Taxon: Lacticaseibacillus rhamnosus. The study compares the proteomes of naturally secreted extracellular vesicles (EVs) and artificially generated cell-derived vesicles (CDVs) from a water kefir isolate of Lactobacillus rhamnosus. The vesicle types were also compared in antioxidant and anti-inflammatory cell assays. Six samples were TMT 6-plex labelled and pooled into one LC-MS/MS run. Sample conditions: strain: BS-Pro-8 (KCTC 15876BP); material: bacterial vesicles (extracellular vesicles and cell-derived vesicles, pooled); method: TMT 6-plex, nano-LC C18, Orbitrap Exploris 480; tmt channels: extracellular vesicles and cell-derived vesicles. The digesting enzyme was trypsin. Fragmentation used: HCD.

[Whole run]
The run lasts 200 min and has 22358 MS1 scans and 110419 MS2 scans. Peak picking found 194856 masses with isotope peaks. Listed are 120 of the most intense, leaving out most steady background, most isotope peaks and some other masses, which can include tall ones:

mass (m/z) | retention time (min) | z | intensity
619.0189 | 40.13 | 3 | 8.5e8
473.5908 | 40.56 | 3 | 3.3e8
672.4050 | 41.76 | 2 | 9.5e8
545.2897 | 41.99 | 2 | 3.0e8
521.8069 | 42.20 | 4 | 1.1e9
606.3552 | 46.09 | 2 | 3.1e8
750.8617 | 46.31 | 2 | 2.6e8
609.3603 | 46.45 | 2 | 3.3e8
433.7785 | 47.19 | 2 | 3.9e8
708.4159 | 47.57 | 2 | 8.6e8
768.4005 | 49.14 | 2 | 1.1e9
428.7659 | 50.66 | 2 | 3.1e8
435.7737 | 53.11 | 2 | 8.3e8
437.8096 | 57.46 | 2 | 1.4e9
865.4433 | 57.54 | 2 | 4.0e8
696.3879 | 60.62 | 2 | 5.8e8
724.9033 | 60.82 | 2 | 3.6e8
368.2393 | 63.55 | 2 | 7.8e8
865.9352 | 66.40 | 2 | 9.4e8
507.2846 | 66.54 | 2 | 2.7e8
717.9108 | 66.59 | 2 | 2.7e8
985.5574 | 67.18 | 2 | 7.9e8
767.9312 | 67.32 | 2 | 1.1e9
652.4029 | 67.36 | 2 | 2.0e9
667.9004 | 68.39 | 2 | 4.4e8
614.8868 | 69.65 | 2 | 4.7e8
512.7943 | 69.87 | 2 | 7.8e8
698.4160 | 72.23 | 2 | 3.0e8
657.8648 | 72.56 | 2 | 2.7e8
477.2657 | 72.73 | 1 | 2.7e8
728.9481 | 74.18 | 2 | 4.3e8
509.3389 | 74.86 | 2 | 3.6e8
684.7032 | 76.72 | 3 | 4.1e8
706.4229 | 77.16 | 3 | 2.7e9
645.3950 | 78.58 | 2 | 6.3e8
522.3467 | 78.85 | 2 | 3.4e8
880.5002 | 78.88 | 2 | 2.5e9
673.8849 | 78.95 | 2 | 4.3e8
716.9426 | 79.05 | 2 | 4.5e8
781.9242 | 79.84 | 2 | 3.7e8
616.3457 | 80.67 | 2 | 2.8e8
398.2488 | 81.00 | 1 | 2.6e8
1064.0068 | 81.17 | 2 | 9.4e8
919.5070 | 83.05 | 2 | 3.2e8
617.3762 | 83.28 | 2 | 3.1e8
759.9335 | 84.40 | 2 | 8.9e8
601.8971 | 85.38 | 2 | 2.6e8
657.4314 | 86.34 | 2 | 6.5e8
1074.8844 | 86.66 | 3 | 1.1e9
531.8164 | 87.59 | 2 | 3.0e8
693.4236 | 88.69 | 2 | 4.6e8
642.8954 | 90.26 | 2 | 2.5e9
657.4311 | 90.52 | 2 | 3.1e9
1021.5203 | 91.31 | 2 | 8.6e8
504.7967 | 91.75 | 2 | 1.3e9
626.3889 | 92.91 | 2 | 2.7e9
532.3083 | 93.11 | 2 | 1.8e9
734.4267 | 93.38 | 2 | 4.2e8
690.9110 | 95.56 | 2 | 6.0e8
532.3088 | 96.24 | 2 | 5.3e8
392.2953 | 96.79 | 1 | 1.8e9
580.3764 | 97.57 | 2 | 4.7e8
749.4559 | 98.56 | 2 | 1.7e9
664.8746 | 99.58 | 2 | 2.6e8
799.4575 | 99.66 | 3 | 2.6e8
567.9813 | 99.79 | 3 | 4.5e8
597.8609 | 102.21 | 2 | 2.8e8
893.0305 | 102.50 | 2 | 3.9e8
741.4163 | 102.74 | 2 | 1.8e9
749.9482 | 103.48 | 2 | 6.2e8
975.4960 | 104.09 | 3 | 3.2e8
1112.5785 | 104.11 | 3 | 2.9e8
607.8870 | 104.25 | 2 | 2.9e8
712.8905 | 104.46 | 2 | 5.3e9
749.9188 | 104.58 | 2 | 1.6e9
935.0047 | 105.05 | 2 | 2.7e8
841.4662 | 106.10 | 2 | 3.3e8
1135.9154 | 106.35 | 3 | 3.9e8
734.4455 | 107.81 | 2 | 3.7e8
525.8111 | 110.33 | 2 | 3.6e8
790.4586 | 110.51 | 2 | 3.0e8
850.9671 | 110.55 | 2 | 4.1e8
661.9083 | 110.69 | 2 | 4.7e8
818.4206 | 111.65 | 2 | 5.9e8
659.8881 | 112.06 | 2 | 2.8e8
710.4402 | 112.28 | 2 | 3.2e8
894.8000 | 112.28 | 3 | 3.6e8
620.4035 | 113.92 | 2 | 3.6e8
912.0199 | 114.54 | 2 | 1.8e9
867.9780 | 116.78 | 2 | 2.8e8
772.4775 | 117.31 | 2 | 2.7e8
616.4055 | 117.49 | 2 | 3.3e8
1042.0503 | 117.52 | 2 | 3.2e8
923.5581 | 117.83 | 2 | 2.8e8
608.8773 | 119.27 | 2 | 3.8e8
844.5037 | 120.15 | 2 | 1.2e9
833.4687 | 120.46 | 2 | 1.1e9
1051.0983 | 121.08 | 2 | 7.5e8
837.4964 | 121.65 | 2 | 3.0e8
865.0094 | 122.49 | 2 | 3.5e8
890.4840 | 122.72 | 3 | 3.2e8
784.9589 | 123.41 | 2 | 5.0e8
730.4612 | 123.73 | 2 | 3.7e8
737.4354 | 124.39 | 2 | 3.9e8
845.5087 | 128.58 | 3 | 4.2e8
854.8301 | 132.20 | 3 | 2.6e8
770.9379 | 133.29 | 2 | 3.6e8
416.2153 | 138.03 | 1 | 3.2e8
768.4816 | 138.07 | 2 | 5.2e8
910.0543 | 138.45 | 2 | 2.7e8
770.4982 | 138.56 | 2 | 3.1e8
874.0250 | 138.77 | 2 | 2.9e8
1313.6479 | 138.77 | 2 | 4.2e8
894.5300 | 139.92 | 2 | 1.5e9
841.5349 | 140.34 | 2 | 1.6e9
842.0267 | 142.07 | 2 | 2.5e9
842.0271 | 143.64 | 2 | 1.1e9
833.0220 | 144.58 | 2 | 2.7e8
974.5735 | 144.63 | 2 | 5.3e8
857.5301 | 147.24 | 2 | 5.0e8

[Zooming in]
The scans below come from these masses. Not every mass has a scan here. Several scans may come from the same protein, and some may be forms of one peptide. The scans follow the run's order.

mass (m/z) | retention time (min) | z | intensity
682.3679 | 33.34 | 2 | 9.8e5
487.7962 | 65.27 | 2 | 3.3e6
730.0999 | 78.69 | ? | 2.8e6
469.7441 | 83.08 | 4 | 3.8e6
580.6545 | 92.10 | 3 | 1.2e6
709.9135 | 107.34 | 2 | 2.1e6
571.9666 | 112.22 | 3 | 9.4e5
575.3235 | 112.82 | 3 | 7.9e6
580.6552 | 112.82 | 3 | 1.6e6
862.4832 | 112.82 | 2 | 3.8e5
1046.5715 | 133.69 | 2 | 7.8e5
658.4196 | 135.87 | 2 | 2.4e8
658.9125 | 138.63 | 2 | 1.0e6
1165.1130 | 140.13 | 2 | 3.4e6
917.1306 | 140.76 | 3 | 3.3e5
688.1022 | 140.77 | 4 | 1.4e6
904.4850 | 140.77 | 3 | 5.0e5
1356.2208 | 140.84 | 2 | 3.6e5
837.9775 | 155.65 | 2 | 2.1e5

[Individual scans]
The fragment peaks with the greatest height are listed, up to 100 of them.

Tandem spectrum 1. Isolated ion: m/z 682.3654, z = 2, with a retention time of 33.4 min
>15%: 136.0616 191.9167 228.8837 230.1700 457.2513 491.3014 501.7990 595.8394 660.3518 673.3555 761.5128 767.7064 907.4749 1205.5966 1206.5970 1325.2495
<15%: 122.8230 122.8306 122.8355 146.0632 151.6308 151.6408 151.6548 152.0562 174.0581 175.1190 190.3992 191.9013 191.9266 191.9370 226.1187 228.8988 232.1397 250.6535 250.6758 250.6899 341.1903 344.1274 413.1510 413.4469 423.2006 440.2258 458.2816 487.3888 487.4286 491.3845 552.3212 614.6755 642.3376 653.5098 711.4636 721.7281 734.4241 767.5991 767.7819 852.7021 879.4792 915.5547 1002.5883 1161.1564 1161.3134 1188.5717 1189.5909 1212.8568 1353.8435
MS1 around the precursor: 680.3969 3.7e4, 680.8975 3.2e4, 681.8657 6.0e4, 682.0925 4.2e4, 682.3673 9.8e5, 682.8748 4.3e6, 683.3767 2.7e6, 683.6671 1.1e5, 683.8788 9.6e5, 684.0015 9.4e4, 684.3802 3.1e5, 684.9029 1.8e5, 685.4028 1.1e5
Annotated peaks: 175.1190 is y(1), 232.1397 is y(2), 457.2513 is y(4), 915.5547 is y(6), 458.2816 is y(6)++, 1002.5883 is y(7), 501.7990 is y(7)++, 552.3212 is y(8)++, 595.8394 is y(9)++, 174.0581 is b(1), 907.4749 is b(6), 440.2258 is y(4)-NH3, 344.1274 is b(3)-H2O, 146.0632 is a(1), 879.4792 is a(6), 673.3555 is parent-H2O++, 230.1700 is intact tag
Assignment: [+42.0106]-MSTSTK[+229.1629]PQGR (high, 99%)
From: MFS transporter (BWR10_00970, A0AAC9M0C4)

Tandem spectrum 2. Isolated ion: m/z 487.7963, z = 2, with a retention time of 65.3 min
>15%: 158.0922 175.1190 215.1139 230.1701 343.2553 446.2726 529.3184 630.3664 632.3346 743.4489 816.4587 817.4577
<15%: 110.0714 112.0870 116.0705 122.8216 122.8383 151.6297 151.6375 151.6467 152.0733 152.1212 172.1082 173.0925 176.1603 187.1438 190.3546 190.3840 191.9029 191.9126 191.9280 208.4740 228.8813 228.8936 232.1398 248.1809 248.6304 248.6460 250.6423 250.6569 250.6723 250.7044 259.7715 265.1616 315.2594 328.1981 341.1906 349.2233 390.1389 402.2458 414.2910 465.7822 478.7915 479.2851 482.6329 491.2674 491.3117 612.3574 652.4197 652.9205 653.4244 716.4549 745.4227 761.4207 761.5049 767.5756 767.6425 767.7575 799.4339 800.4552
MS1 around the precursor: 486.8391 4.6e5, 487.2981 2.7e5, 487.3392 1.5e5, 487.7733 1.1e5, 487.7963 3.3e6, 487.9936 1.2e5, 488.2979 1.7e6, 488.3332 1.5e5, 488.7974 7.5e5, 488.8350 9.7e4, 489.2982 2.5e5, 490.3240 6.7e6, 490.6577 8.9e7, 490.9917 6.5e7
Annotated peaks: 175.1190 is y(1), 232.1398 is y(2), 446.2726 is y(4), 632.3346 is y(6), 343.2553 is b(1), 414.2910 is b(2), 529.3184 is b(3), 630.3664 is b(4), 743.4489 is b(5), 158.0922 is y(1)-NH3, 215.1139 is y(2)-NH3, 328.1981 is y(3)-NH3, 612.3574 is b(4)-H2O, 315.2594 is a(1), 478.7915 is parent-H2O++, 479.2851 is parent-NH3++, 112.0870 is imm. R-NH3, 230.1701 is intact tag
Assignment: [+229.1629]-LADTLGR (high, 98%)
From: MFS transporter (BWR10_00970, A0AAC9M0C4)

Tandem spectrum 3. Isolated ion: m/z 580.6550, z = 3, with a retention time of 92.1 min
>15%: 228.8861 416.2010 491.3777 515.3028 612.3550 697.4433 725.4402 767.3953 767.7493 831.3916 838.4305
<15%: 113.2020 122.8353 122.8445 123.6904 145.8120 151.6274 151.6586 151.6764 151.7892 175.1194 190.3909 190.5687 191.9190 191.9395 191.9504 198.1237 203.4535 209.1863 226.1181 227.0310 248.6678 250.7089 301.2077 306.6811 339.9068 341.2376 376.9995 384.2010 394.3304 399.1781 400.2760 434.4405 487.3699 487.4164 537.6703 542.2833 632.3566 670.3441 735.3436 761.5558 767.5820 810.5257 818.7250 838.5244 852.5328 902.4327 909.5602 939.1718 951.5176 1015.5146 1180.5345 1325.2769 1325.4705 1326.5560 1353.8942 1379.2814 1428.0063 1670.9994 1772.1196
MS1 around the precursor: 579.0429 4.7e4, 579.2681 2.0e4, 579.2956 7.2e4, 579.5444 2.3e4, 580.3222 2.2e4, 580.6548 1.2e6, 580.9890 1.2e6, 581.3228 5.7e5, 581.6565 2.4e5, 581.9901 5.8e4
Annotated peaks: 175.1194 is y(1), 831.3916 is y(6), 416.2010 is y(6)++, 902.4327 is y(7), 1015.5146 is y(8), 301.2077 is b(1), 400.2760 is b(2), 515.3028 is b(3), 612.3550 is b(4), 725.4402 is b(5), 838.5244 is b(6), 909.5602 is b(7), 542.2833 is y(4)-CH4SO, 670.3441 is y(5)-CH4SO, 767.3953 is y(6)-CH4SO, 384.2010 is y(6)-CH4SO++, 838.4305 is y(7)-CH4SO, 951.5176 is y(8)-CH4SO, 697.4433 is a(5), 810.5257 is a(6), 198.1237 is internal PQ-CO, 226.1181 is internal PQ
Assignment: [+229.1629]-AVDPLIAPQM[+15.9949]FHR (high, 99%)
From: MFS transporter (BWR10_00970, A0AAC9M0C4)

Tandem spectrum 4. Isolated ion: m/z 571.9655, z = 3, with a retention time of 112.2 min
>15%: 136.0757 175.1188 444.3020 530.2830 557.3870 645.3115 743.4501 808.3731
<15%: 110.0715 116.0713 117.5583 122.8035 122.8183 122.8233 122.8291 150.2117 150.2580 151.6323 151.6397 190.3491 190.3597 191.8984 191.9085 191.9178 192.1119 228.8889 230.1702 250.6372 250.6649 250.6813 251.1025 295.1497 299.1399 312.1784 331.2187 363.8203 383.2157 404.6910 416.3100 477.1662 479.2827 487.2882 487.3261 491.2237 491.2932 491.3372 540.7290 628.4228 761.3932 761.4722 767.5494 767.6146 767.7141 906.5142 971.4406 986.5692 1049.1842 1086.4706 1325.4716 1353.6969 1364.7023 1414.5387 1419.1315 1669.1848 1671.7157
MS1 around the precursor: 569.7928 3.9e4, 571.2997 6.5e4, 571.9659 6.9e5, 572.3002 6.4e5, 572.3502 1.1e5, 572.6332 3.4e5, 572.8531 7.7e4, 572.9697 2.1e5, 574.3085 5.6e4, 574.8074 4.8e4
Annotated peaks: 175.1188 is y(1), 312.1784 is y(2), 383.2157 is y(3), 192.1119 is y(3)++, 530.2830 is y(4), 645.3115 is y(5), 808.3731 is y(6), 404.6910 is y(6)++, 971.4406 is y(7), 1086.4706 is y(8), 331.2187 is b(1), 444.3020 is b(2), 557.3870 is b(3), 628.4228 is b(4), 743.4501 is b(5), 906.5142 is b(6), 295.1497 is y(2)-NH3, 416.3100 is a(2), 110.0715 is imm. H, 136.0757 is imm. Y, 230.1702 is intact tag
Assignment: [+229.1629]-TIIADYYDFAHR (high, 99%)
From: MFS transporter (BWR10_00970, A0AAC9M0C4)

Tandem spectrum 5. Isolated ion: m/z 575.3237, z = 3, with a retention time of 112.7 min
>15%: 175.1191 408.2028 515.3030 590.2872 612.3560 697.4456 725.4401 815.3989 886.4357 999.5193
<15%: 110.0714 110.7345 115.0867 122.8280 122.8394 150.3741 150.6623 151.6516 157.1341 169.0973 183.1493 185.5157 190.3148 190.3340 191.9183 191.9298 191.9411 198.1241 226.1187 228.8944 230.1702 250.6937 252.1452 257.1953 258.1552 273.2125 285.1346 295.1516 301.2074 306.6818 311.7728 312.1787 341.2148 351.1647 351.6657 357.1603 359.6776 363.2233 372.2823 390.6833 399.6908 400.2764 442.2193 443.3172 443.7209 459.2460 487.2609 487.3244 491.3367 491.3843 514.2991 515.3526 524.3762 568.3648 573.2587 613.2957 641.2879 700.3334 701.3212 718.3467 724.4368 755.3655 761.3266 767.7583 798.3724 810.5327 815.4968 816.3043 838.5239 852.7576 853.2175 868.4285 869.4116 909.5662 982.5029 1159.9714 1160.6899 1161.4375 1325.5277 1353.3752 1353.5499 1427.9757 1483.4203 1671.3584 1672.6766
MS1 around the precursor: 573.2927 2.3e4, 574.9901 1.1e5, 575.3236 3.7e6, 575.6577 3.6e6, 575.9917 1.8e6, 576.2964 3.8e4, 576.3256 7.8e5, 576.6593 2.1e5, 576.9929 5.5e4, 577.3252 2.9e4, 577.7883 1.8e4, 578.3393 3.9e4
Against scan 3, this peptide measures about 15.99 Da lighter. Recurring here: scan 3's b(1), b(2), b(3), b(4), b(5), b(6), b(7) and y(1). Moved by the same mass, divided by the ion's charge: that scan's y(6) to 815.3989, y(6)++ to 408.2028, y(7) to 886.4357, y(8) to 999.5193.
Annotated peaks: 175.1191 is y(1), 312.1787 is y(2), 459.2460 is y(3), 590.2872 is y(4), 718.3467 is y(5), 359.6776 is y(5)++, 815.3989 is y(6), 408.2028 is y(6)++, 886.4357 is y(7), 443.7209 is y(7)++, 999.5193 is y(8), 301.2074 is b(1), 400.2764 is b(2), 515.3030 is b(3), 612.3560 is b(4), 725.4401 is b(5), 838.5239 is b(6), 909.5662 is b(7), 295.1516 is y(2)-NH3, 442.2193 is y(3)-NH3, 573.2587 is y(4)-NH3, 701.3212 is y(5)-NH3, 351.1647 is y(5)-NH3++, 798.3724 is y(6)-NH3, 399.6908 is y(6)-NH3++, 869.4116 is y(7)-NH3, 273.2125 is a(1), 372.2823 is a(2), 697.4456 is a(5), 810.5327 is a(6), 169.0973 is internal AP, 198.1241 is internal PQ-CO, 226.1187 is internal PQ, 285.1346 is internal FH, 357.1603 is internal PQM, 641.2879 is internal PQMFH, 110.0714 is imm. H, 230.1702 is intact tag
Assignment: [+229.1629]-AVDPLIAPQMFHR (high, 99%)
From: MFS transporter (BWR10_00970, A0AAC9M0C4)

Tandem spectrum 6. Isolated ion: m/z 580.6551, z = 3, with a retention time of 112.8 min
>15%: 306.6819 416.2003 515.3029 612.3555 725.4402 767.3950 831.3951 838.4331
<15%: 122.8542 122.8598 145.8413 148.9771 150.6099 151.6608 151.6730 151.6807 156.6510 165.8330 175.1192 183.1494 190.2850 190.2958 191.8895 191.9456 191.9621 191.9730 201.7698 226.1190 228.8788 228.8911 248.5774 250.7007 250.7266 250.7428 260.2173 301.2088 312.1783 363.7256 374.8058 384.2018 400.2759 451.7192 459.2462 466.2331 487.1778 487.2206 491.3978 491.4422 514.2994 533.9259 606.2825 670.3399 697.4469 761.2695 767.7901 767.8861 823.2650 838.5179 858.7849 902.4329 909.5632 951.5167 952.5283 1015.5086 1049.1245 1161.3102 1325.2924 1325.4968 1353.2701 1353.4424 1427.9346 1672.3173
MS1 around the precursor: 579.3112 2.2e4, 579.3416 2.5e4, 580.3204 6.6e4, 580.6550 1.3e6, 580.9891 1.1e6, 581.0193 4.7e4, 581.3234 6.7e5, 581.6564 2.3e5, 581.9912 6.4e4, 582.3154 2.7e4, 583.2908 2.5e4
The same precursor as scan 3, but 21 min later. The peaks in common include scan 3's b(5), b(6), b(7), y(1), y(6), y(6)++, y(7) and y(8).
Annotated peaks: 175.1192 is y(1), 312.1783 is y(2), 459.2462 is y(3), 606.2825 is y(4), 831.3951 is y(6), 416.2003 is y(6)++, 902.4329 is y(7), 451.7192 is y(7)++, 1015.5086 is y(8), 301.2088 is b(1), 400.2759 is b(2), 515.3029 is b(3), 612.3555 is b(4), 725.4402 is b(5), 838.5179 is b(6), 909.5632 is b(7), 670.3399 is y(5)-CH4SO, 767.3950 is y(6)-CH4SO, 384.2018 is y(6)-CH4SO++, 838.4331 is y(7)-CH4SO, 951.5167 is y(8)-CH4SO, 697.4469 is a(5), 226.1190 is internal PQ, 952.5283 is y(8)-CH4SO iso1
Assignment: [+229.1629]-AVDPLIAPQM[+15.9949]FHR (high, 99%)
From: MFS transporter (BWR10_00970, A0AAC9M0C4)

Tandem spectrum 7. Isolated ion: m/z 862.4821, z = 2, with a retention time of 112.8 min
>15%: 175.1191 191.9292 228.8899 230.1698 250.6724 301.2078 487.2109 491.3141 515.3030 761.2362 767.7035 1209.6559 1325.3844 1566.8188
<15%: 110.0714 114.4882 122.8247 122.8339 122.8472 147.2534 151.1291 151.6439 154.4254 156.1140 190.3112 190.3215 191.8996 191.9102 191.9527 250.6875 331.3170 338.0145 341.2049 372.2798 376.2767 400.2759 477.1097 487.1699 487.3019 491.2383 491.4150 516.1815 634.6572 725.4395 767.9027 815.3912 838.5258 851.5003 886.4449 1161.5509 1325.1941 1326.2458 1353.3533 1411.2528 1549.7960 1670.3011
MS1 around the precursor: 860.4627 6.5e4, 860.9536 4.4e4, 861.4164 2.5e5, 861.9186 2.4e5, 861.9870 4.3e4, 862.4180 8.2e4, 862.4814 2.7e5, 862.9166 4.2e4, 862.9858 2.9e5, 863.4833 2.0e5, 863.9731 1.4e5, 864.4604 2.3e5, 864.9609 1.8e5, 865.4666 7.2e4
The same neutral mass as scan 5, at another charge and at about the same time. Recurring here: scan 5's b(1), b(2), b(3), b(5), b(6), y(1) and y(6).
Annotated peaks: 175.1191 is y(1), 815.3912 is y(6), 1209.6559 is y(10), 301.2078 is b(1), 400.2759 is b(2), 515.3030 is b(3), 725.4395 is b(5), 838.5258 is b(6), 372.2798 is a(2), 110.0714 is imm. H, 230.1698 is intact tag
Assignment: [+229.1629]-AVDPLIAPQMFHR (high, 99%)
From: MFS transporter (BWR10_00970, A0AAC9M0C4)

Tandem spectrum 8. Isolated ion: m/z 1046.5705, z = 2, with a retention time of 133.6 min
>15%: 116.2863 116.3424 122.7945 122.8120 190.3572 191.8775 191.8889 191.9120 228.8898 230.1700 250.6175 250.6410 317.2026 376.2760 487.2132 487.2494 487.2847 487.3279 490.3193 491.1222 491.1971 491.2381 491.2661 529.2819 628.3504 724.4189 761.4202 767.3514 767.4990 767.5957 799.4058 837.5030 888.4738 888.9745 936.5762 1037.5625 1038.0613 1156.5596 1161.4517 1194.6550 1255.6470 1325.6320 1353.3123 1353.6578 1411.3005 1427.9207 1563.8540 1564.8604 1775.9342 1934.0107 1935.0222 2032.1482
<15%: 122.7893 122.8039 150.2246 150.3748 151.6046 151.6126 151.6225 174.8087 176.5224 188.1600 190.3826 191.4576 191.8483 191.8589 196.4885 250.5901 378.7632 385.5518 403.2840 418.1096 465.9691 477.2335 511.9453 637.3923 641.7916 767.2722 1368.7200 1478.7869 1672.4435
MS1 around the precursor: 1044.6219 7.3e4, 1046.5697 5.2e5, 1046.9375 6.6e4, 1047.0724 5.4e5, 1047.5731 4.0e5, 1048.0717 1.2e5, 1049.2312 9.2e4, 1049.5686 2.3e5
Annotated peaks: 376.2760 is y(1), 490.3193 is y(2), 637.3923 is y(3), 724.4189 is y(4), 837.5030 is y(5), 936.5762 is y(6), 1194.6550 is y(8), 1563.8540 is y(12), 1775.9342 is y(14), 888.4738 is y(14)++, 317.2026 is b(1), 529.2819 is b(3), 628.3504 is b(4), 1156.5596 is b(9), 1255.6470 is b(10), 1368.7200 is b(11), 1037.5625 is parent-H2O++, 1038.0613 is parent-NH3++, 230.1700 is intact tag, 888.9745 is y(14)++ iso1, 1564.8604 is y(12) iso1
Assignment: [+229.1629]-SPDVGNVEEVLSFNK[+229.1629] (high, 99%)
From: Beta sliding clamp (dnaN, A0A508YNW7)

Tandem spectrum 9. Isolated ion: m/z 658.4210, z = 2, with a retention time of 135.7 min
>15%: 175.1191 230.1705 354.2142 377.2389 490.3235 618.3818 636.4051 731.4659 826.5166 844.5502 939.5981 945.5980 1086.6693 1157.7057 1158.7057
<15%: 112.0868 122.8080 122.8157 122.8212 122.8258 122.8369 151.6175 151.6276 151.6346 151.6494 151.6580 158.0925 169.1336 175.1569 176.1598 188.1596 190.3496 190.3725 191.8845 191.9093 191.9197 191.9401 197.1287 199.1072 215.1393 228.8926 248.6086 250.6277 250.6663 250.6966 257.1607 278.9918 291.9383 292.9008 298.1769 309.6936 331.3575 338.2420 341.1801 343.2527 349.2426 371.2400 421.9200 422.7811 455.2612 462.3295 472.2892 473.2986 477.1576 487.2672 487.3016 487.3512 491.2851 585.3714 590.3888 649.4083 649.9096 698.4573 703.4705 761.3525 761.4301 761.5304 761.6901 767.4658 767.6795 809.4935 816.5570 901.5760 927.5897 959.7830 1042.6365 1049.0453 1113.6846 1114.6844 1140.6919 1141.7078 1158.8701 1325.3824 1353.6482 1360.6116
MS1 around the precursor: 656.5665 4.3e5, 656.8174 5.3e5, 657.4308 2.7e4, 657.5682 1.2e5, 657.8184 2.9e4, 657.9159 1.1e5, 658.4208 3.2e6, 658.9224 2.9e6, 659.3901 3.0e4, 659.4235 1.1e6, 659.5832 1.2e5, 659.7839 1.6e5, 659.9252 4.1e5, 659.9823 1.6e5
Annotated peaks: 175.1191 is y(1), 371.2400 is y(3), 472.2892 is y(4), 585.3714 is y(5), 698.4573 is y(6), 826.5166 is y(7), 939.5981 is y(8), 377.2389 is b(1), 490.3235 is b(2), 618.3818 is b(3), 731.4659 is b(4), 844.5502 is b(5), 945.5980 is b(6), 158.0925 is y(1)-NH3, 257.1607 is y(2)-NH3, 354.2142 is y(3)-NH3, 455.2612 is y(4)-NH3, 809.4935 is y(7)-NH3, 927.5897 is b(6)-H2O, 349.2426 is a(1), 462.3295 is a(2), 590.3888 is a(3), 703.4705 is a(4), 816.5570 is a(5), 649.4083 is parent-H2O++, 649.9096 is parent-NH3++, 169.1336 is internal PV-CO, 197.1287 is internal PV, 199.1072 is internal TP, 215.1393 is internal IT, 298.1769 is internal TPV, 112.0868 is imm. R-NH3, 230.1705 is intact tag
Assignment: [+229.1629]-FIQLITPVR (high, 99%)
From: Beta sliding clamp (dnaN, A0A508YNW7)

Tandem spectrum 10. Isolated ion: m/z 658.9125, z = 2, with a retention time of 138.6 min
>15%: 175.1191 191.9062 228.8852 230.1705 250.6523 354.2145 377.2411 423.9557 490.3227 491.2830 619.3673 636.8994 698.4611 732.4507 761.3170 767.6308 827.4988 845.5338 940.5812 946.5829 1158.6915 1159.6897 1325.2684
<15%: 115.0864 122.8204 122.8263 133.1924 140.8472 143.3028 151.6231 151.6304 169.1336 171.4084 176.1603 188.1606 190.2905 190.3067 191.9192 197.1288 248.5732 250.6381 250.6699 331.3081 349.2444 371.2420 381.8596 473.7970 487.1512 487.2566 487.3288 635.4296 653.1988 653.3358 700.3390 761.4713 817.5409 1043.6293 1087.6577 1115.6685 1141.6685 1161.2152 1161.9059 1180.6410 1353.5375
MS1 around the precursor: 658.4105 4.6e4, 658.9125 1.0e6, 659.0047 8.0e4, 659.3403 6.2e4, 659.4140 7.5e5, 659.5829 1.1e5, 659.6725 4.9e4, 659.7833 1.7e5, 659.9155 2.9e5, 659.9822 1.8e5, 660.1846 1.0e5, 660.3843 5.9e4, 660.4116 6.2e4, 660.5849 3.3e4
Relative to scan 9, this peptide measures about 0.98 Da heavier. Recurring here: that scan's b(1), b(2), y(1), y(3) and y(6). Shifted by that mass: scan 9's b(3) to 619.3673, b(4) to 732.4507, b(5) to 845.5338, b(6) to 946.5829, y(7) to 827.4988.
Annotated peaks: 175.1191 is y(1), 371.2420 is y(3), 698.4611 is y(6), 827.4988 is y(7), 940.5812 is y(8), 377.2411 is b(1), 490.3227 is b(2), 619.3673 is b(3), 732.4507 is b(4), 845.5338 is b(5), 946.5829 is b(6), 1043.6293 is b(7), 354.2145 is y(3)-NH3, 349.2444 is a(1), 817.5409 is a(5), 230.1705 is intact tag
Assignment: [+229.1629]-FIQ[+0.9840]LITPVR (high, 99%)
From: Beta sliding clamp (dnaN, A0A508YNW7)

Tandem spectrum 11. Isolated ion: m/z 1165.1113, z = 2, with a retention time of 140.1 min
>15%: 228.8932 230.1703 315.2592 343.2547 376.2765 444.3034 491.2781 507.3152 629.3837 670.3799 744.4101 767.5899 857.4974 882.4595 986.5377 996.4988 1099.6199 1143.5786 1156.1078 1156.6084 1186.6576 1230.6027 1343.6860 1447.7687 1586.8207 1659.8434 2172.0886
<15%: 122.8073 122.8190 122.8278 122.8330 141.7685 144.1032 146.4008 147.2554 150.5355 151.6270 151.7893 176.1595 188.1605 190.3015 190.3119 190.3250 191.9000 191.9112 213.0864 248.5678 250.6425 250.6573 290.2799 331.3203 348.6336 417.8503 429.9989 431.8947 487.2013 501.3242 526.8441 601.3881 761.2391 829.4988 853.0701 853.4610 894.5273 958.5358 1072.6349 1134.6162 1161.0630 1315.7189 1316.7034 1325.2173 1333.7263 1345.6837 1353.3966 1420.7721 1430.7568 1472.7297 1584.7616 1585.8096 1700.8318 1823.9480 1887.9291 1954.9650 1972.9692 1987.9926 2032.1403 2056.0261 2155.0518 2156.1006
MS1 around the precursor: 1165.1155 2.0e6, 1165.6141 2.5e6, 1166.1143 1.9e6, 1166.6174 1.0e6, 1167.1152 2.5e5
Annotated peaks: 376.2765 is y(1), 507.3152 is y(2), 670.3799 is y(3), 882.4595 is y(5), 996.4988 is y(6), 1143.5786 is y(7), 1230.6027 is y(8), 1343.6860 is y(9), 1472.7297 is y(10), 1585.8096 is y(11), 1700.8318 is y(12), 343.2547 is b(1), 444.3034 is b(2), 501.3242 is b(3), 629.3837 is b(4), 744.4101 is b(5), 857.4974 is b(6), 986.5377 is b(7), 1099.6199 is b(8), 1186.6576 is b(9), 1333.7263 is b(10), 1447.7687 is b(11), 1659.8434 is b(13), 1315.7189 is b(10)-H2O, 1316.7034 is b(10)-NH3, 315.2592 is a(1), 601.3881 is a(4), 829.4988 is a(6), 958.5358 is a(7), 1156.1078 is parent-H2O++, 1156.6084 is parent-NH3++, 213.0864 is internal PD, 230.1703 is intact tag, 1586.8207 is y(11) iso1
Assignment: [+229.1629]-LTGQDLEISFNPDYMK[+229.1629] (high, 99%)
From: Beta sliding clamp (dnaN, A0A508YNW7)

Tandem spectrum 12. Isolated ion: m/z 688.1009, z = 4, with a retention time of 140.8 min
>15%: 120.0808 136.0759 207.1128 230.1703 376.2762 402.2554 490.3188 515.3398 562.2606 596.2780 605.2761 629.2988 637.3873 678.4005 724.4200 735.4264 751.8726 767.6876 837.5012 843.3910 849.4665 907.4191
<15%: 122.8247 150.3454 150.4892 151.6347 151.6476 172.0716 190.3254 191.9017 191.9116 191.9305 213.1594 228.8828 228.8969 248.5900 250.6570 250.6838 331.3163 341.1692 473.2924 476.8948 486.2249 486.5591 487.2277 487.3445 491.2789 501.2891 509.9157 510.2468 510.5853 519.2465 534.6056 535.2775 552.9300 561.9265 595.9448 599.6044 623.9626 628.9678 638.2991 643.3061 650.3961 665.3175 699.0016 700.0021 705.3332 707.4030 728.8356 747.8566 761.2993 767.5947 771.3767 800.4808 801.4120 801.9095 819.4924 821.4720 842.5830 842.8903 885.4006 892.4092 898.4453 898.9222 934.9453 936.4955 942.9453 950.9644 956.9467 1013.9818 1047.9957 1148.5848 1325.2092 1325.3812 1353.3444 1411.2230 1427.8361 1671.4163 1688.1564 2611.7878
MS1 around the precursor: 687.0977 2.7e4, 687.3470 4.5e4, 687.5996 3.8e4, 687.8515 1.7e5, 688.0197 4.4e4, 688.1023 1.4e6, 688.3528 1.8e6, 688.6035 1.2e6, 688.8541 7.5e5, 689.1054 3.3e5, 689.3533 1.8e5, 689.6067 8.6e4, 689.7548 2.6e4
Against scan 8, the neutral mass is about 657.25 Da heavier. The peaks in common include that scan's y(1), y(2), y(3), y(4) and y(5).
Annotated peaks: 376.2762 is y(1), 490.3188 is y(2), 637.3873 is y(3), 724.4200 is y(4), 837.5012 is y(5), 751.8726 is y(11)++, 801.4120 is y(12)++, 950.9644 is y(15)++, 402.2554 is b(2), 515.3398 is b(3), 678.4005 is b(4), 735.4264 is b(5), 849.4665 is b(6), 936.4955 is b(7), 1148.5848 is b(9), 473.2924 is y(2)-NH3, 819.4924 is y(5)-H2O, 898.4453 is y(14)-H2O++, 487.3445 is a(3), 821.4720 is a(6), 172.0716 is internal GN, 213.1594 is internal VL, 120.0808 is imm. F, 136.0759 is imm. Y, 230.1703 is intact tag
Assignment: [+229.1629]-ATIYGNSPDVGNVEEVLSFNK[+229.1629] with a calcium ion in place of two protons (+37.947 Da) (unlocalised) (fairly high, 90%)
From: Beta sliding clamp (dnaN, A0A508YNW7)

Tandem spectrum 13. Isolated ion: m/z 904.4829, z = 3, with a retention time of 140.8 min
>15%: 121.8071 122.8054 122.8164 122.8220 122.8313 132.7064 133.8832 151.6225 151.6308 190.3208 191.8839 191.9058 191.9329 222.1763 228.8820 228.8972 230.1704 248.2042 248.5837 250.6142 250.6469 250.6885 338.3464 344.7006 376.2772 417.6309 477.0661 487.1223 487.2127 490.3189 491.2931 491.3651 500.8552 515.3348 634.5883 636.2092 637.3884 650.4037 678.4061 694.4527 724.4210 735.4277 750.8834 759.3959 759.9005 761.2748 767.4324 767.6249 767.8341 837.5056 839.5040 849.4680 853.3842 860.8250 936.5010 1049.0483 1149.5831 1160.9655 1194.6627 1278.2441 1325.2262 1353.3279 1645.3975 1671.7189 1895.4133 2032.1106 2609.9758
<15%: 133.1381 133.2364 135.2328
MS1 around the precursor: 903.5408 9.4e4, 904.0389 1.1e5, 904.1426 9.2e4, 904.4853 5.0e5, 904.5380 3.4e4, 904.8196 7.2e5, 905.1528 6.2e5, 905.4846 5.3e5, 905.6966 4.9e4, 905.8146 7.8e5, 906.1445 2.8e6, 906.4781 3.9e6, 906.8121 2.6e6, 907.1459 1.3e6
Against scan 12, the neutral mass is about 37.95 Da lighter. Recurring here: scan 12's b(5), b(6), b(7), y(1), y(2), y(3), y(4) and y(5).
Annotated peaks: 376.2772 is y(1), 490.3189 is y(2), 637.3884 is y(3), 724.4210 is y(4), 837.5056 is y(5), 1194.6627 is y(8), 515.3348 is b(3), 678.4061 is b(4), 735.4277 is b(5), 849.4680 is b(6), 936.5010 is b(7), 230.1704 is intact tag
Assignment: [+229.1629]-ATIYGNSPDVGNVEEVLSFNK[+229.1629] (high, 99%)
From: Beta sliding clamp (dnaN, A0A508YNW7)

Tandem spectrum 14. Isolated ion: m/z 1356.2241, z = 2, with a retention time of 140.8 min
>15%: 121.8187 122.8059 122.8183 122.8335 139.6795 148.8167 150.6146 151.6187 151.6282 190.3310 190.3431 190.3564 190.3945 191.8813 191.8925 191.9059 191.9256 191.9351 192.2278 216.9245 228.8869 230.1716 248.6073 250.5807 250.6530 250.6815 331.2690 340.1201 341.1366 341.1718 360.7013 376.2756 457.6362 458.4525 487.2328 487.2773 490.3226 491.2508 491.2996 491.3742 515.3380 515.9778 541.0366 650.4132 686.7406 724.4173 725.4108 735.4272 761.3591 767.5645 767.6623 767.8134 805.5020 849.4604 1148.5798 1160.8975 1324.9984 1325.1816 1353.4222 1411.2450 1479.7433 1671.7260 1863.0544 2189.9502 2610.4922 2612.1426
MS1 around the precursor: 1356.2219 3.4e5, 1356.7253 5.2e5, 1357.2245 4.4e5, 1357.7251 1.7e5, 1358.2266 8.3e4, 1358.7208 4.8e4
Same neutral mass as scan 13, in a different charge state and at about the same time. Recurring here: scan 13's b(3), b(5), b(6), y(1), y(2) and y(4).
Annotated peaks: 376.2756 is y(1), 490.3226 is y(2), 724.4173 is y(4), 515.3380 is b(3), 735.4272 is b(5), 849.4604 is b(6), 1148.5798 is b(9), 230.1716 is intact tag
Assignment: [+229.1629]-ATIYGNSPDVGNVEEVLSFNK[+229.1629] (fairly high, 90%)
From: Beta sliding clamp (dnaN, A0A508YNW7)

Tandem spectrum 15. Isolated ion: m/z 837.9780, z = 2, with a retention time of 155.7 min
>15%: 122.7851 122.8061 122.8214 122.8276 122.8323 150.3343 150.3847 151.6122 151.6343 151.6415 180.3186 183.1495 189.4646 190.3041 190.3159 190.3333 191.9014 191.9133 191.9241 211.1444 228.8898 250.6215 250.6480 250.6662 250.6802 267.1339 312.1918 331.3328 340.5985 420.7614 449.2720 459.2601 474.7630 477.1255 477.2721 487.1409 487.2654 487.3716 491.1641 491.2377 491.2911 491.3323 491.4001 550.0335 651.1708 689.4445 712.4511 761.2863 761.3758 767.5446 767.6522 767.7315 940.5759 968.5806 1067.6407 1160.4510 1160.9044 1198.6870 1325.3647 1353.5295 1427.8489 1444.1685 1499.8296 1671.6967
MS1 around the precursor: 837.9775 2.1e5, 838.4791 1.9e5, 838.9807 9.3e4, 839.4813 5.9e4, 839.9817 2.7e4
Annotated peaks: 267.1339 is y(2), 477.2721 is y(4), 712.4511 is b(5), 968.5806 is b(9), 1067.6407 is b(10), 1198.6870 is b(11), 459.2601 is y(4)-H2O, 940.5759 is a(9)
Assignment: [+229.1629]-ALQGIGAGAVMPLTF (medium, 80%)
From: MFS transporter (BWR10_00970, A0AAC9M0C4), if the peptide is right

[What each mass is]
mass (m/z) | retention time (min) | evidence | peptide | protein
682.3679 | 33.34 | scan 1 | [+42.0106]-MSTSTK[+229.1629]PQGR | MFS transporter (A0AAC9M0C4)
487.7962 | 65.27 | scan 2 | [+229.1629]-LADTLGR | MFS transporter (A0AAC9M0C4)
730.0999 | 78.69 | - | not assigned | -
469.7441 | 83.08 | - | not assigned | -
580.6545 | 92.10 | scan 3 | [+229.1629]-AVDPLIAPQM[+15.9949]FHR | MFS transporter (A0AAC9M0C4)
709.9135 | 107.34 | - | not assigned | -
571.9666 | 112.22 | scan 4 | [+229.1629]-TIIADYYDFAHR | MFS transporter (A0AAC9M0C4)
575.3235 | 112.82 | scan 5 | [+229.1629]-AVDPLIAPQMFHR | MFS transporter (A0AAC9M0C4)
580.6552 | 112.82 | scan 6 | [+229.1629]-AVDPLIAPQM[+15.9949]FHR | MFS transporter (A0AAC9M0C4)
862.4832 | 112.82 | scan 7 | [+229.1629]-AVDPLIAPQMFHR | MFS transporter (A0AAC9M0C4)
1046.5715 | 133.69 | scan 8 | [+229.1629]-SPDVGNVEEVLSFNK[+229.1629] | dnaN
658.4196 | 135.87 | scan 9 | [+229.1629]-FIQLITPVR | dnaN
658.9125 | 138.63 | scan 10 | [+229.1629]-FIQ[+0.9840]LITPVR | dnaN
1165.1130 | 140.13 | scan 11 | [+229.1629]-LTGQDLEISFNPDYMK[+229.1629] | dnaN
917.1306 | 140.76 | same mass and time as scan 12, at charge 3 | [+229.1629]-ATIYGNSPDVGNVEEVLSFNK[+229.1629] plus a calcium ion in place of two protons (+37.947 Da), site not determined | dnaN
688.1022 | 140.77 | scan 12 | [+229.1629]-ATIYGNSPDVGNVEEVLSFNK[+229.1629] with a calcium ion in place of two protons (+37.947 Da); the site is not settled | dnaN
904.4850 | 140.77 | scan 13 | [+229.1629]-ATIYGNSPDVGNVEEVLSFNK[+229.1629] | dnaN
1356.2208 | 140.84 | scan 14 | [+229.1629]-ATIYGNSPDVGNVEEVLSFNK[+229.1629] | dnaN
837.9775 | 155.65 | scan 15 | [+229.1629]-ALQGIGAGAVMPLTF (uncertain) | MFS transporter (A0AAC9M0C4), if the peptide is right

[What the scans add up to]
- Scans 1, 2, 3, 4, 5, 6 and 7: 4 peptides of MFS transporter (BWR10_00970, A0AAC9M0C4). These scans cover residues 1-10, 69-75, 122-133 and 248-260 of its 482 residues. Scan 15 may belong here too.
- Scans 8, 9, 10, 11, 12, 13 and 14: 4 peptides of Beta sliding clamp (dnaN, A0A508YNW7). These scans cover residues 300-336 and 369-377 of its 379 residues.